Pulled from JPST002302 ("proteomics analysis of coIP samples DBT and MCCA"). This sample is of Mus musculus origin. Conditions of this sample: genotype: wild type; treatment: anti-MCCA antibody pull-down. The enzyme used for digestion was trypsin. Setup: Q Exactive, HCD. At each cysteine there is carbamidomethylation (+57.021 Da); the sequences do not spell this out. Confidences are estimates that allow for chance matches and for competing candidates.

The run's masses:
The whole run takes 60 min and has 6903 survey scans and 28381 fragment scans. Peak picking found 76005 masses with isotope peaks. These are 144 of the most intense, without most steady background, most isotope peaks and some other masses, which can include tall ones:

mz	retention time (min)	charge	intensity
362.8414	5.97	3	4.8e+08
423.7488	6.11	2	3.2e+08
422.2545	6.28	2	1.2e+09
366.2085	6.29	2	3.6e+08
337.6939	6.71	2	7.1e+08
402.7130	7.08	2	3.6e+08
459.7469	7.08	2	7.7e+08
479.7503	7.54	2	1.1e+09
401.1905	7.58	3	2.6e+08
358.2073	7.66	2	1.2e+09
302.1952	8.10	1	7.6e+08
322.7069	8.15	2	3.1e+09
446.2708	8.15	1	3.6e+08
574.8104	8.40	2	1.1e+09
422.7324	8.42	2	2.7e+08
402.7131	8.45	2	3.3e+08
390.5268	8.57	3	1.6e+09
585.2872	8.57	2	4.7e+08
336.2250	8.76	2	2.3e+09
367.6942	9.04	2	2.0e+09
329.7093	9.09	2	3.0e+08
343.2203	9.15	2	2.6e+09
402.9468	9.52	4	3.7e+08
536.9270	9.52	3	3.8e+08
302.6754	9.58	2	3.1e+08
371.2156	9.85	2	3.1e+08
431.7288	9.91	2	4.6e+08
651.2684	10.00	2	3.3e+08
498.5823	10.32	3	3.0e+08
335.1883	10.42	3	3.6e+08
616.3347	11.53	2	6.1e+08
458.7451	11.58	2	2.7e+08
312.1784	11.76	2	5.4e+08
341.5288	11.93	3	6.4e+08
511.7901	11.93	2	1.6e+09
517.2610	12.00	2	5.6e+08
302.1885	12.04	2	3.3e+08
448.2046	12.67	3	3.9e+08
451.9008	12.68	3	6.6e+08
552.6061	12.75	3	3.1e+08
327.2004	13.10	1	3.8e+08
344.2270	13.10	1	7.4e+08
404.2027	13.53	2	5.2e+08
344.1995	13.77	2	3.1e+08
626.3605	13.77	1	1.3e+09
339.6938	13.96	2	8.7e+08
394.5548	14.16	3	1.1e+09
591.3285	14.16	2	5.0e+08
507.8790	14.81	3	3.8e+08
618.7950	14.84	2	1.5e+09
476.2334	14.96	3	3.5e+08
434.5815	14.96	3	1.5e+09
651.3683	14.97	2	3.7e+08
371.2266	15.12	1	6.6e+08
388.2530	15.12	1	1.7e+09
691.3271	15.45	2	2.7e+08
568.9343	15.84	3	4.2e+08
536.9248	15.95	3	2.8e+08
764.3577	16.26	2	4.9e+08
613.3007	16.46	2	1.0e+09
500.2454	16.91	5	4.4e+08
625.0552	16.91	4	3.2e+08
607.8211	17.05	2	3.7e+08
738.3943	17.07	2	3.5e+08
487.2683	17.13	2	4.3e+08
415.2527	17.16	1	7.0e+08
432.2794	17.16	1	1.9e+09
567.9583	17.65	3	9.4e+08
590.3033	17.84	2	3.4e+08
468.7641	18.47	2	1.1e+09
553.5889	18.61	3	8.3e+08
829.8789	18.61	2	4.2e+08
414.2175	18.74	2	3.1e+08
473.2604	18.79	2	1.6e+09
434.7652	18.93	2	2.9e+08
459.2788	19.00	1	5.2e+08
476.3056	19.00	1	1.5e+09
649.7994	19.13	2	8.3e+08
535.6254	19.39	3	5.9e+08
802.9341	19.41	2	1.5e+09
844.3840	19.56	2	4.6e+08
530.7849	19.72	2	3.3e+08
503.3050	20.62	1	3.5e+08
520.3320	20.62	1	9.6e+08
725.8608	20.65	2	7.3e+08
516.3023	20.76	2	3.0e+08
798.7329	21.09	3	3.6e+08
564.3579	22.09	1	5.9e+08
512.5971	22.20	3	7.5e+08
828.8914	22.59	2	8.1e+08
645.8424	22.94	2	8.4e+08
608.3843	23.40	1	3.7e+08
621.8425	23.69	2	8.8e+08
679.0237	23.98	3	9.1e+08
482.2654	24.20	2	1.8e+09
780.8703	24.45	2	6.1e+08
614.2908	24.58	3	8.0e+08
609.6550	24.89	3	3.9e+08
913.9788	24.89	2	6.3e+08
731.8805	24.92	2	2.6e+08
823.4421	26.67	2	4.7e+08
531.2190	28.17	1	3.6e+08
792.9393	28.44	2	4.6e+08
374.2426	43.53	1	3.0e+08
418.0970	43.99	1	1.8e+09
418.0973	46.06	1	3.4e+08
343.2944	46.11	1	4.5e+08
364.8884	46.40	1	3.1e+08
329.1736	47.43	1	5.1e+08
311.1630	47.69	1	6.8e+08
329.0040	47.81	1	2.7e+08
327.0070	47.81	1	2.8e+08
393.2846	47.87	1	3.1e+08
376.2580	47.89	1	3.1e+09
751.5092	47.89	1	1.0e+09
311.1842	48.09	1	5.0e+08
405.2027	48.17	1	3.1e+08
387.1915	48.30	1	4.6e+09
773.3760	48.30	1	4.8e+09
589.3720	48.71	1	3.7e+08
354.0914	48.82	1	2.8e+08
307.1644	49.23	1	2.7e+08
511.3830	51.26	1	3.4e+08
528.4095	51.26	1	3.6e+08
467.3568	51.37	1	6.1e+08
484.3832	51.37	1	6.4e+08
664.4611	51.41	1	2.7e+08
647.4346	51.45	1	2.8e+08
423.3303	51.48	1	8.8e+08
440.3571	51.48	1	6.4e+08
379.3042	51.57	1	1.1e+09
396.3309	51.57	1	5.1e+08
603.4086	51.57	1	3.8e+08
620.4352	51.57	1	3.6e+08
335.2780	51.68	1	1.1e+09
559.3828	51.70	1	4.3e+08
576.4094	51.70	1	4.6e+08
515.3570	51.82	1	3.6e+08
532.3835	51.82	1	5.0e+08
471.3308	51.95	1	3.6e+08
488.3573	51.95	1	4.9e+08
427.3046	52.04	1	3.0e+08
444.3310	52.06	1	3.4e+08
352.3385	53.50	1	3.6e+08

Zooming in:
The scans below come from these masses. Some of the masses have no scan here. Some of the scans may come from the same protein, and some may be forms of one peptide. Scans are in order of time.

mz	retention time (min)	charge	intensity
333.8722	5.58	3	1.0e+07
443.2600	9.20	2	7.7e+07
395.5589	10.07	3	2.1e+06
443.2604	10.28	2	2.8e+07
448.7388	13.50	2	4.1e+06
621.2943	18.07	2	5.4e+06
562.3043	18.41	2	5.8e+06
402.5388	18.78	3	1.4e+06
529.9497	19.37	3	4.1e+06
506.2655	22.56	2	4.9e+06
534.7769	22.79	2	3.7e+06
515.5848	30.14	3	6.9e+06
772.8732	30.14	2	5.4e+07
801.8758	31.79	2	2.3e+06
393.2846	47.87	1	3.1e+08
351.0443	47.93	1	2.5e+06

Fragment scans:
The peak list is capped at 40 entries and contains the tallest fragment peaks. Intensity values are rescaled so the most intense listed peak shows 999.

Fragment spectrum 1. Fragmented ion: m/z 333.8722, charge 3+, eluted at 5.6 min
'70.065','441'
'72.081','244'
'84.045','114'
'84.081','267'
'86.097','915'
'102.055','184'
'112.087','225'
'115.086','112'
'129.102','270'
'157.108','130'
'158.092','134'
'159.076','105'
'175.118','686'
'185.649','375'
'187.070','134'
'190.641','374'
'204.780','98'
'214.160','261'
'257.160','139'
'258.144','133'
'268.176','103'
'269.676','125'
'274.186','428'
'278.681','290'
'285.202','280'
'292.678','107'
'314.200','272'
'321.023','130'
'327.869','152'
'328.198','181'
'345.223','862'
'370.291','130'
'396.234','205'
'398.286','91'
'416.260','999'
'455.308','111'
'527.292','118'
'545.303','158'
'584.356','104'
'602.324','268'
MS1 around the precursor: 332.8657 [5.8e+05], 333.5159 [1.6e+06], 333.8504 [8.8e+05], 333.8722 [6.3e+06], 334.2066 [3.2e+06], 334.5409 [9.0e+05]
Peak labels:
175.118: y1 +R
274.186: y2 +V
345.223: y3 +A
416.260: y4 +A
545.303: y5 +E
602.324: y6 +G
285.202: b2 +RK
398.286: b3 +L
455.308: b4 +G
292.678: b5(2+) +E
328.198: b6(2+) +A
157.108: y1-H2O
158.092: y1-NH3
257.160: y2-NH3
527.292: y5-H2O
268.176: b2-NH3
190.641: b3-H2O(2+)
370.291: a3
327.869: prec-H2O(3+)
159.076: internal GE-CO
187.070: internal GE
72.081: imm(V)
84.045: imm(E-H2O)
84.081: imm(K-NH3)
86.097: imm(L/I)
102.055: imm(E)
112.087: imm(R-NH3)
Peptide matches:
* RKLGEAAVR	confident, 99%
Source protein: Methylcrotonoyl-CoA carboxylase subunit alpha, mitochondrial (Mccc1, Q99MR8)

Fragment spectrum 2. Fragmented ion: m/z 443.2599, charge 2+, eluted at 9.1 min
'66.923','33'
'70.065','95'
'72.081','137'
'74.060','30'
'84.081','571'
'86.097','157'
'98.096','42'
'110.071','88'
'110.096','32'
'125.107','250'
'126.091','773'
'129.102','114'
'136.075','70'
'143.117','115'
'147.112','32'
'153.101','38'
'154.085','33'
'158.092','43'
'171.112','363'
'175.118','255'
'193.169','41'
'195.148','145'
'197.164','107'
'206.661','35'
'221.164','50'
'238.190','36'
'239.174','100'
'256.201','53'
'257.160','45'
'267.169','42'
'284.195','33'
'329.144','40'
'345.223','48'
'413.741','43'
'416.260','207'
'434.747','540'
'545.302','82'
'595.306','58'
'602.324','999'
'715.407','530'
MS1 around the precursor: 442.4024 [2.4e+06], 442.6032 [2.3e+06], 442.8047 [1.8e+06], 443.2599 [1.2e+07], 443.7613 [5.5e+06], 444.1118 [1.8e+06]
Against scan 1, this peptide measures about 114.09 Da lighter. Recurring here: that scan's y1, y3, y4, y5 and y6. Moved by the same mass: that scan's b2 to 171.112 (b1 here), b3 to 284.195 (b2 here).
Peak labels:
175.118: y1 +R
345.223: y3 +AV
416.260: y4 +A
545.302: y5 +E
602.324: y6 +G
715.407: y7 +L
171.112: b1 +(+42.01)-K
284.195: b2 +L
158.092: y1-NH3
257.160: y2-NH3
267.169: b2-NH3
595.306: b6-NH3
143.117: a1
256.201: a2
434.747: prec-NH3(2+)
329.144: internal GEAA
72.081: imm(V)
84.081: imm(K-NH3)
86.097: imm(L/I)
Peptide matches:
* (+42.01)-KLGEAAVR	probable, 95%
Source protein: Methylcrotonoyl-CoA carboxylase subunit alpha, mitochondrial (Mccc1, Q99MR8)

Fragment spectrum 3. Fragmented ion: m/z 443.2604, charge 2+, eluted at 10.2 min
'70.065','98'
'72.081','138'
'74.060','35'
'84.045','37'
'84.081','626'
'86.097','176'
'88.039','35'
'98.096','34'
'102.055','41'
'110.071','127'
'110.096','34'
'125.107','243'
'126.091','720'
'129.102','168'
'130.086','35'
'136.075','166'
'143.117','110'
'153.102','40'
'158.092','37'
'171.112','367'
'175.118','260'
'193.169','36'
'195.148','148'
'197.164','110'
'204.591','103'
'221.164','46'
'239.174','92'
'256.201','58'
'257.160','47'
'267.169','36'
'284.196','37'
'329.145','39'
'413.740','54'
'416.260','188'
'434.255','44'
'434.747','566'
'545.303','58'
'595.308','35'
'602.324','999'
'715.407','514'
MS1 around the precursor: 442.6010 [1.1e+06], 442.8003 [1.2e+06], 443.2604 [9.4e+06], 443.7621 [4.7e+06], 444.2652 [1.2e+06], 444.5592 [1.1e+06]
The same precursor as scan 2. The peaks in common include scan 2's b1, b2, y1, y4, y5, y6 and y7.
Peak labels:
175.118: y1 +R
416.260: y4 +AAV
545.303: y5 +E
602.324: y6 +G
715.407: y7 +L
171.112: b1 +(+42.01)-K
284.196: b2 +L
158.092: y1-NH3
257.160: y2-NH3
267.169: b2-NH3
595.308: b6-NH3
143.117: a1
256.201: a2
434.255: prec-H2O(2+)
434.747: prec-NH3(2+)
329.145: internal GEAA
72.081: imm(V)
84.045: imm(E-H2O)
84.081: imm(K-NH3)
86.097: imm(L/I)
102.055: imm(E)
Peptide matches:
* (+42.01)-KLGEAAVR	probable, 90%
* K(+42.01)LGEAAVR	unlikely, 10%
The peaks do not settle the modification site.
Source protein: Methylcrotonoyl-CoA carboxylase subunit alpha, mitochondrial (Mccc1, Q99MR8)

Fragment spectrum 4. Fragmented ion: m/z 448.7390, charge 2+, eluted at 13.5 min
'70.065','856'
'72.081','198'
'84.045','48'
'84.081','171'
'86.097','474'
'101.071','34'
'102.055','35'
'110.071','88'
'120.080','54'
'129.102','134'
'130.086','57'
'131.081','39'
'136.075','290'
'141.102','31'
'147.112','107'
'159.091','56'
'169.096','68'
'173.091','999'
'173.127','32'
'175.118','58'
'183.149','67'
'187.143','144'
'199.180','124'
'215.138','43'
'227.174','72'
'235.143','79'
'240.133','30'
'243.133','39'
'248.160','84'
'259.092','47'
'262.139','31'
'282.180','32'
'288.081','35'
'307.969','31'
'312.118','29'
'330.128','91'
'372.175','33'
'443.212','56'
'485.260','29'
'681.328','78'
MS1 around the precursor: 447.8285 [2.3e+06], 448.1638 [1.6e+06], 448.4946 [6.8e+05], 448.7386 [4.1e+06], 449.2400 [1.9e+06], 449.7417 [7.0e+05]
Peak labels:
173.091: y2 +PG
227.174: b2 +II
485.260: b4 +EE
199.180: a2
141.102: internal AP-CO
169.096: internal AP
215.138: internal IE-CO
240.133: internal APA
243.133: internal IE
259.092: internal EE
312.118: internal EEA-H2O
330.128: internal EEA
372.175: internal IEE
443.212: internal IEEA
70.065: imm(P)
84.045: imm(E-H2O)
86.097: imm(L/I)
102.055: imm(E)
Peptide matches:
* IIEEAPAPG	unlikely, 25%
Source protein: Methylcrotonoyl-CoA carboxylase subunit alpha, mitochondrial (Mccc1, Q99MR8), if the peptide is right

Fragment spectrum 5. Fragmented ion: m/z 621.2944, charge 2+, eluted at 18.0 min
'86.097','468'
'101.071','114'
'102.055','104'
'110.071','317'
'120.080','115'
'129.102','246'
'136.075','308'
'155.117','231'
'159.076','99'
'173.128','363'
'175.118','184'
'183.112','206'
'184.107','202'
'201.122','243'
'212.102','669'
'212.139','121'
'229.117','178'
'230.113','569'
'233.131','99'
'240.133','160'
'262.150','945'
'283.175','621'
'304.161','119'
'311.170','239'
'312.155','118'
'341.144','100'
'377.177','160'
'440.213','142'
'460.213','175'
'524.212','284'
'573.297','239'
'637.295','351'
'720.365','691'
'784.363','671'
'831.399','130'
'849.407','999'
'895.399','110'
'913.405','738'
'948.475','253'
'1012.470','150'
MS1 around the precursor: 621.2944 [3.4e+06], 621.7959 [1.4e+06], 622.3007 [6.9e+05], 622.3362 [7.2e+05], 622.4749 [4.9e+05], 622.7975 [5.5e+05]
Peak labels:
175.118: y1 +R
262.150: y2 +S
377.177: y3 +D
524.212: y4 +M(+15.99)
637.295: y5 +I
784.363: y6 +F
913.405: y7 +E
1012.470: y8 +V
230.113: b3 +AGT
460.213: y4-CH4SO
573.297: y5-CH4SO
720.365: y6-CH4SO
849.407: y7-CH4SO
895.399: y7-H2O
948.475: y8-CH4SO
212.102: b3-H2O
311.170: b4-H2O
440.213: b5-H2O
101.071: a2
159.076: internal GT
173.128: internal TV-CO
183.112: internal TV-H2O
201.122: internal TV
229.117: internal VE
86.097: imm(L/I)
102.055: imm(E)
120.080: imm(F)
Peptide matches:
* AGTVEFIM(+15.99)DSR	confident, 99%
Source protein: Methylcrotonoyl-CoA carboxylase subunit alpha, mitochondrial (Mccc1, Q99MR8)

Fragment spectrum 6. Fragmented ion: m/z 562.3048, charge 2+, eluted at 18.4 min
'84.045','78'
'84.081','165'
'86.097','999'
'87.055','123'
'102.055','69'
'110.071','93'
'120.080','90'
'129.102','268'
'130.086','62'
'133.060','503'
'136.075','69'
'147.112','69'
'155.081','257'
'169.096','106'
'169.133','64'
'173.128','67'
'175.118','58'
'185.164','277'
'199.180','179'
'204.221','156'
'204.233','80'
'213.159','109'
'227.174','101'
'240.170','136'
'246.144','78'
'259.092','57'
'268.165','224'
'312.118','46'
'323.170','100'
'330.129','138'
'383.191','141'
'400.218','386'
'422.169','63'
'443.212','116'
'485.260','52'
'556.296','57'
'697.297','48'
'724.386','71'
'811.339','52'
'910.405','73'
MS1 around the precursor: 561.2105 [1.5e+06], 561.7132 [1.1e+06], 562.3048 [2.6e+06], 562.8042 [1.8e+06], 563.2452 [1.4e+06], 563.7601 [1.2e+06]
Peak labels:
133.060: y1 +N
246.144: y2 +I
400.218: y4 +PG
227.174: b2 +II
485.260: b4 +EE
556.296: b5 +A
724.386: b7 +PA
383.191: y4-NH3
199.180: a2
155.081: internal PG
169.096: internal AP
259.092: internal EE
268.165: internal PGI
312.118: internal EEA-H2O
323.170: internal PAPG
330.129: internal EEA
443.212: internal IEEA
84.045: imm(E-H2O)
86.097: imm(L/I)
87.055: imm(N)
102.055: imm(E)
Peptide matches:
* IIEEAPAPGIN	confident, 99%
Source protein: Methylcrotonoyl-CoA carboxylase subunit alpha, mitochondrial (Mccc1, Q99MR8)

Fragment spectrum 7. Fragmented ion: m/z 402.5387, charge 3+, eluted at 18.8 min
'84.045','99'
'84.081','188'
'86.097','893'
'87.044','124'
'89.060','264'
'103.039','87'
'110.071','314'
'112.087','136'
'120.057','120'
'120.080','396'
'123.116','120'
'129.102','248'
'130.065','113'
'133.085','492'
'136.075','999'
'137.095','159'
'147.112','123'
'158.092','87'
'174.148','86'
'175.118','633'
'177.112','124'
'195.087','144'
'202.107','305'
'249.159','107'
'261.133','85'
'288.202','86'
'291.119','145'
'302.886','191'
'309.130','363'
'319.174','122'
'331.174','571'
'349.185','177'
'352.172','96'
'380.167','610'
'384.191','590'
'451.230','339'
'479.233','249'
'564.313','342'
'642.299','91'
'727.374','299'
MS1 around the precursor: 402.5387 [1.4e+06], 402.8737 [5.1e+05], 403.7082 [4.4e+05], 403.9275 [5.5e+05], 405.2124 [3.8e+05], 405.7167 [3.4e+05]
Peak labels:
175.118: y1 +R
451.230: y3 +FE
564.313: y4 +L
727.374: y5 +Y
195.087: b2 +HG
309.130: b3 +N
380.167: b4 +A
479.233: b5 +V
642.299: b6 +Y
158.092: y1-NH3
291.119: b3-H2O
352.172: a4
84.045: imm(E-H2O)
86.097: imm(L/I)
110.071: imm(H)
112.087: imm(R-NH3)
120.080: imm(F)
136.075: imm(Y)
Peptide matches:
* HGNAVYLFER	confident, 99%
Source protein: Methylcrotonoyl-CoA carboxylase subunit alpha, mitochondrial (Mccc1, Q99MR8)

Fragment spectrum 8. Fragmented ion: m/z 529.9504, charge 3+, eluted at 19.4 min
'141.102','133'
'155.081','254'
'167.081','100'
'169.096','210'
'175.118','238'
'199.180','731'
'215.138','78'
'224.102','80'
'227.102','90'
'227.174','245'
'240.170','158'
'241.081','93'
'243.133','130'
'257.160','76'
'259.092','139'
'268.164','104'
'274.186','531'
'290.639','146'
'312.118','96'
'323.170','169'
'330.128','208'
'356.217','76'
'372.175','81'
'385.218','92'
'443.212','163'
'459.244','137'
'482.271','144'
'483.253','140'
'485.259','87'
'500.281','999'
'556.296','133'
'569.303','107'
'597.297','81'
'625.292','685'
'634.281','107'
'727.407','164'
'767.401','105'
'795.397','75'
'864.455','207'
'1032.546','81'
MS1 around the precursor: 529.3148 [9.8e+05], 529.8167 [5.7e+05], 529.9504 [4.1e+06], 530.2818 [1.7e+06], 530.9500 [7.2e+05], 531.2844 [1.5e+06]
Relative to scan 6, the neutral mass is about 464.23 Da heavier. Shared peaks include that scan's b2, b4 and b5. Shifted by that mass: scan 6's y1 to 597.297 (y5 here), y4 to 864.455 (y8 here).
Peak labels:
175.118: y1 +R
274.186: y2 +V
500.281: y4 +PE
597.297: y5 +N(-17.03)
767.401: y7 +GI
864.455: y8 +P
1032.546: y10 +PA
227.174: b2 +II
356.217: b3 +E
485.259: b4 +E
556.296: b5 +A
257.160: y2-NH3
385.218: y3-H2O
482.271: y4-H2O
483.253: y4-NH3
290.639: y5-NH3(2+)
459.244: y9-H2O(2+)
199.180: a2
141.102: internal AP-CO
155.081: internal PG
169.096: internal AP
215.138: internal IE-CO
227.102: internal PE
241.081: internal EE-H2O
243.133: internal IE
259.092: internal EE
268.164: internal PGI
312.118: internal EEA-H2O
323.170: internal PAPG
330.128: internal EEA
372.175: internal IEE
443.212: internal IEEA
Peptide matches:
* IIEEAPAPGIN(-17.03)PEVR	possible, 60%
Source protein: Methylcrotonoyl-CoA carboxylase subunit alpha, mitochondrial (Mccc1, Q99MR8), if the peptide is right

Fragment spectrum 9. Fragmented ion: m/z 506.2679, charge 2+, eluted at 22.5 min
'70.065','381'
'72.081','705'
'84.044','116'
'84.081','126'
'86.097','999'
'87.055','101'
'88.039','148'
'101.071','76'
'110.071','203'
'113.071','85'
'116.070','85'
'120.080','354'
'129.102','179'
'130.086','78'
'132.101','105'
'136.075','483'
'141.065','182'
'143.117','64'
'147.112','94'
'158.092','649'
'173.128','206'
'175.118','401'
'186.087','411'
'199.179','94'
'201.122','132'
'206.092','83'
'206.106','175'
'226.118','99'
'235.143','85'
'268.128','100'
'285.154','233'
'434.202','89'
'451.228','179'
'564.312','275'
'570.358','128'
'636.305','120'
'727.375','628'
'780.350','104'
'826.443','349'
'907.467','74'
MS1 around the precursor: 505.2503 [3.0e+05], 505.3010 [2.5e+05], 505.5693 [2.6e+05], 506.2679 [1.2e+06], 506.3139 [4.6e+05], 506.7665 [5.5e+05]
Relative to scan 7, this peptide measures about 194.07 Da lighter. Recurring here: scan 7's y1, y3, y4 and y5. Shifted by that mass: scan 7's b5 to 285.154 (b3 here).
Peak labels:
175.118: y1 +R
451.228: y3 +FE
564.312: y4 +L
727.375: y5 +Y
826.443: y6 +V
186.087: b2 +NA
285.154: b3 +V
434.202: y3-NH3
268.128: b3-NH3
87.055: a1
158.092: a2
72.081: imm(V)
84.044: imm(E-H2O)
86.097: imm(L/I)
120.080: imm(F)
136.075: imm(Y)
Peptide matches:
* NAVYLFER	confident, 99%
Source protein: Methylcrotonoyl-CoA carboxylase subunit alpha, mitochondrial (Mccc1, Q99MR8)

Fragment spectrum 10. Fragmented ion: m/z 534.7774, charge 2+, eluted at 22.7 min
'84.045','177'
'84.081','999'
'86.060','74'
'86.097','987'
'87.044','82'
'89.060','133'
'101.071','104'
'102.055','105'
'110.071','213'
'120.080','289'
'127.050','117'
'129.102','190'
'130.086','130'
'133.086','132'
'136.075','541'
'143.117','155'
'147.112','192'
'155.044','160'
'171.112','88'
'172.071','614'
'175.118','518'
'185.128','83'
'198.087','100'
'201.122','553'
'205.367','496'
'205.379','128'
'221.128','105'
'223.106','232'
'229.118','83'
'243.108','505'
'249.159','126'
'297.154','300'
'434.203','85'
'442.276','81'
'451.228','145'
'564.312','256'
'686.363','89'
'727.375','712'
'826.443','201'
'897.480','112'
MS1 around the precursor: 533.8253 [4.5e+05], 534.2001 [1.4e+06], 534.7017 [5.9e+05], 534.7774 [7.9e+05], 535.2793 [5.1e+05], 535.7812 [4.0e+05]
Relative to scan 9, the neutral mass is about 57.02 Da heavier. Recurring here: that scan's y1, y3, y4, y5 and y6. Shifted by that mass: scan 9's b2 to 243.108 (b3 here).
Peak labels:
175.118: y1 +R
451.228: y3 +FE
564.312: y4 +L
727.375: y5 +Y
826.443: y6 +V
897.480: y7 +A
172.071: b2 +GN
243.108: b3 +A
434.203: y3-NH3
155.044: b2-NH3
143.117: internal AV-CO
171.112: internal AV
84.045: imm(E-H2O)
86.097: imm(L/I)
102.055: imm(E)
120.080: imm(F)
136.075: imm(Y)
Peptide matches:
* GNAVYLFER	confident, 99%
Source protein: Methylcrotonoyl-CoA carboxylase subunit alpha, mitochondrial (Mccc1, Q99MR8)

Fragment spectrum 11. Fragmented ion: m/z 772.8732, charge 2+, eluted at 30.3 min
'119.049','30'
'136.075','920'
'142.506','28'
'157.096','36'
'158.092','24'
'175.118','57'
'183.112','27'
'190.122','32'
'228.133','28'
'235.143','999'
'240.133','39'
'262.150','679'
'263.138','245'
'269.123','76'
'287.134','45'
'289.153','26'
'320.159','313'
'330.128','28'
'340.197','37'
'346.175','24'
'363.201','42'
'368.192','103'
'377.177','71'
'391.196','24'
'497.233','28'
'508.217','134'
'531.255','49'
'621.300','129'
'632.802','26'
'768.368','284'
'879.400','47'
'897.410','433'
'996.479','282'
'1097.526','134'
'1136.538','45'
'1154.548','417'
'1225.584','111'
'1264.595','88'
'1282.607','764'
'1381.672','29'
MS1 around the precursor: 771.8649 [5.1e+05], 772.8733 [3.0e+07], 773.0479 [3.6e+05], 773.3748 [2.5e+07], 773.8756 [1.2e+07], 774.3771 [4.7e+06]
Relative to scan 5, the neutral mass is about 303.16 Da heavier. Shared peaks include that scan's y1, y2 and y3.
Peak labels:
175.118: y1 +R
262.150: y2 +S
377.177: y3 +D
508.217: y4 +M
621.300: y5 +I
768.368: y6 +F
897.410: y7 +E
996.479: y8 +V
1097.526: y9 +T
1154.548: y10 +G
1225.584: y11 +A
1282.607: y12 +G
1381.672: y13 +V
263.138: b2 +YV
320.159: b3 +G
391.196: b4 +A
158.092: y1-NH3
879.400: y7-H2O
1136.538: y10-H2O
1264.595: y12-H2O
632.802: y12-H2O(2+)
531.255: b6-H2O
235.143: a2
363.201: a4
157.096: internal VG
228.133: internal VGA
287.134: internal GAGT
136.075: imm(Y)
Peptide matches:
* YVGAGTVEFIMDSR	confident, 99%
Source protein: Methylcrotonoyl-CoA carboxylase subunit alpha, mitochondrial (Mccc1, Q99MR8)

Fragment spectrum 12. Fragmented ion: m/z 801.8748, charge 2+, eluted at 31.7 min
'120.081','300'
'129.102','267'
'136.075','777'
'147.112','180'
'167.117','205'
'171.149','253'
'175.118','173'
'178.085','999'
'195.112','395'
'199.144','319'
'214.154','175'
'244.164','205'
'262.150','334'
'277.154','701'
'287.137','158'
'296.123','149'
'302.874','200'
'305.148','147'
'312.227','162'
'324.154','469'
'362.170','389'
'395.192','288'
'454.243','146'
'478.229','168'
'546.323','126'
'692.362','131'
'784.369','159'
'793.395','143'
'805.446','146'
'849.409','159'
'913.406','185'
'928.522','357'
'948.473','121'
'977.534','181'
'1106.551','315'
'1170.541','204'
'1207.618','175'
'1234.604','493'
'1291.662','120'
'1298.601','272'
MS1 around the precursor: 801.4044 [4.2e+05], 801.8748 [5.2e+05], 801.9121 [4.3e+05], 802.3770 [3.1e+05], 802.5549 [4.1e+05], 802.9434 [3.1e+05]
Against scan 5, the neutral mass is about 361.16 Da heavier. Recurring here: that scan's y1, y2, y6 and y7.
Peak labels:
175.118: y1 +R
262.150: y2 +S
784.369: y6
913.406: y7 +E
1170.541: y10 +GTV
1298.601: y12 +GA
305.148: b2 +(+42.01)-YV
362.170: b3 +G
849.409: y7-CH4SO
948.473: y8-CH4SO
1106.551: y10-CH4SO
1234.604: y12-CH4SO
287.137: b2-H2O
178.085: a1
277.154: a2
120.081: imm(F)
136.075: imm(Y)
Peptide matches:
* (+42.01)-YVGAGTVEFIM(+15.99)DSR	probable, 85%
Source protein: Methylcrotonoyl-CoA carboxylase subunit alpha, mitochondrial (Mccc1, Q99MR8)

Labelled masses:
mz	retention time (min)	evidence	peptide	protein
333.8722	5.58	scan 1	RKLGEAAVR	Mccc1
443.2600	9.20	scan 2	(+42.01)-KLGEAAVR	Mccc1
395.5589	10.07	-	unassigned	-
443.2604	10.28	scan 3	(+42.01)-KLGEAAVR (site uncertain)	Mccc1
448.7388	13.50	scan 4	IIEEAPAPG (only a guess)	Mccc1, if the peptide is right
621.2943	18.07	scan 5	AGTVEFIM(+15.99)DSR	Mccc1
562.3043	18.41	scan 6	IIEEAPAPGIN	Mccc1
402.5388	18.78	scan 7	HGNAVYLFER	Mccc1
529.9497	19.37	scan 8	IIEEAPAPGIN(-17.03)PEVR (uncertain)	Mccc1, if the peptide is right
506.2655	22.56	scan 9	NAVYLFER	Mccc1
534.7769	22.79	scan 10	GNAVYLFER	Mccc1
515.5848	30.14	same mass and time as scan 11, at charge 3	YVGAGTVEFIMDSR	Mccc1
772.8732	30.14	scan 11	YVGAGTVEFIMDSR	Mccc1
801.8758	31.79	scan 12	(+42.01)-YVGAGTVEFIM(+15.99)DSR	Mccc1
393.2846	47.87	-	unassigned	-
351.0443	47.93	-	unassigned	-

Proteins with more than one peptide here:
- Scans 1, 2, 3, 5, 6, 7, 9, 10, 11 and 12: 8 peptides of Methylcrotonoyl-CoA carboxylase subunit alpha, mitochondrial (Mccc1, Q99MR8). These scans cover residues 261-270, 281-291, 296-304 and 311-324 of its 717 residues. Scans 4 and 8 may belong here too.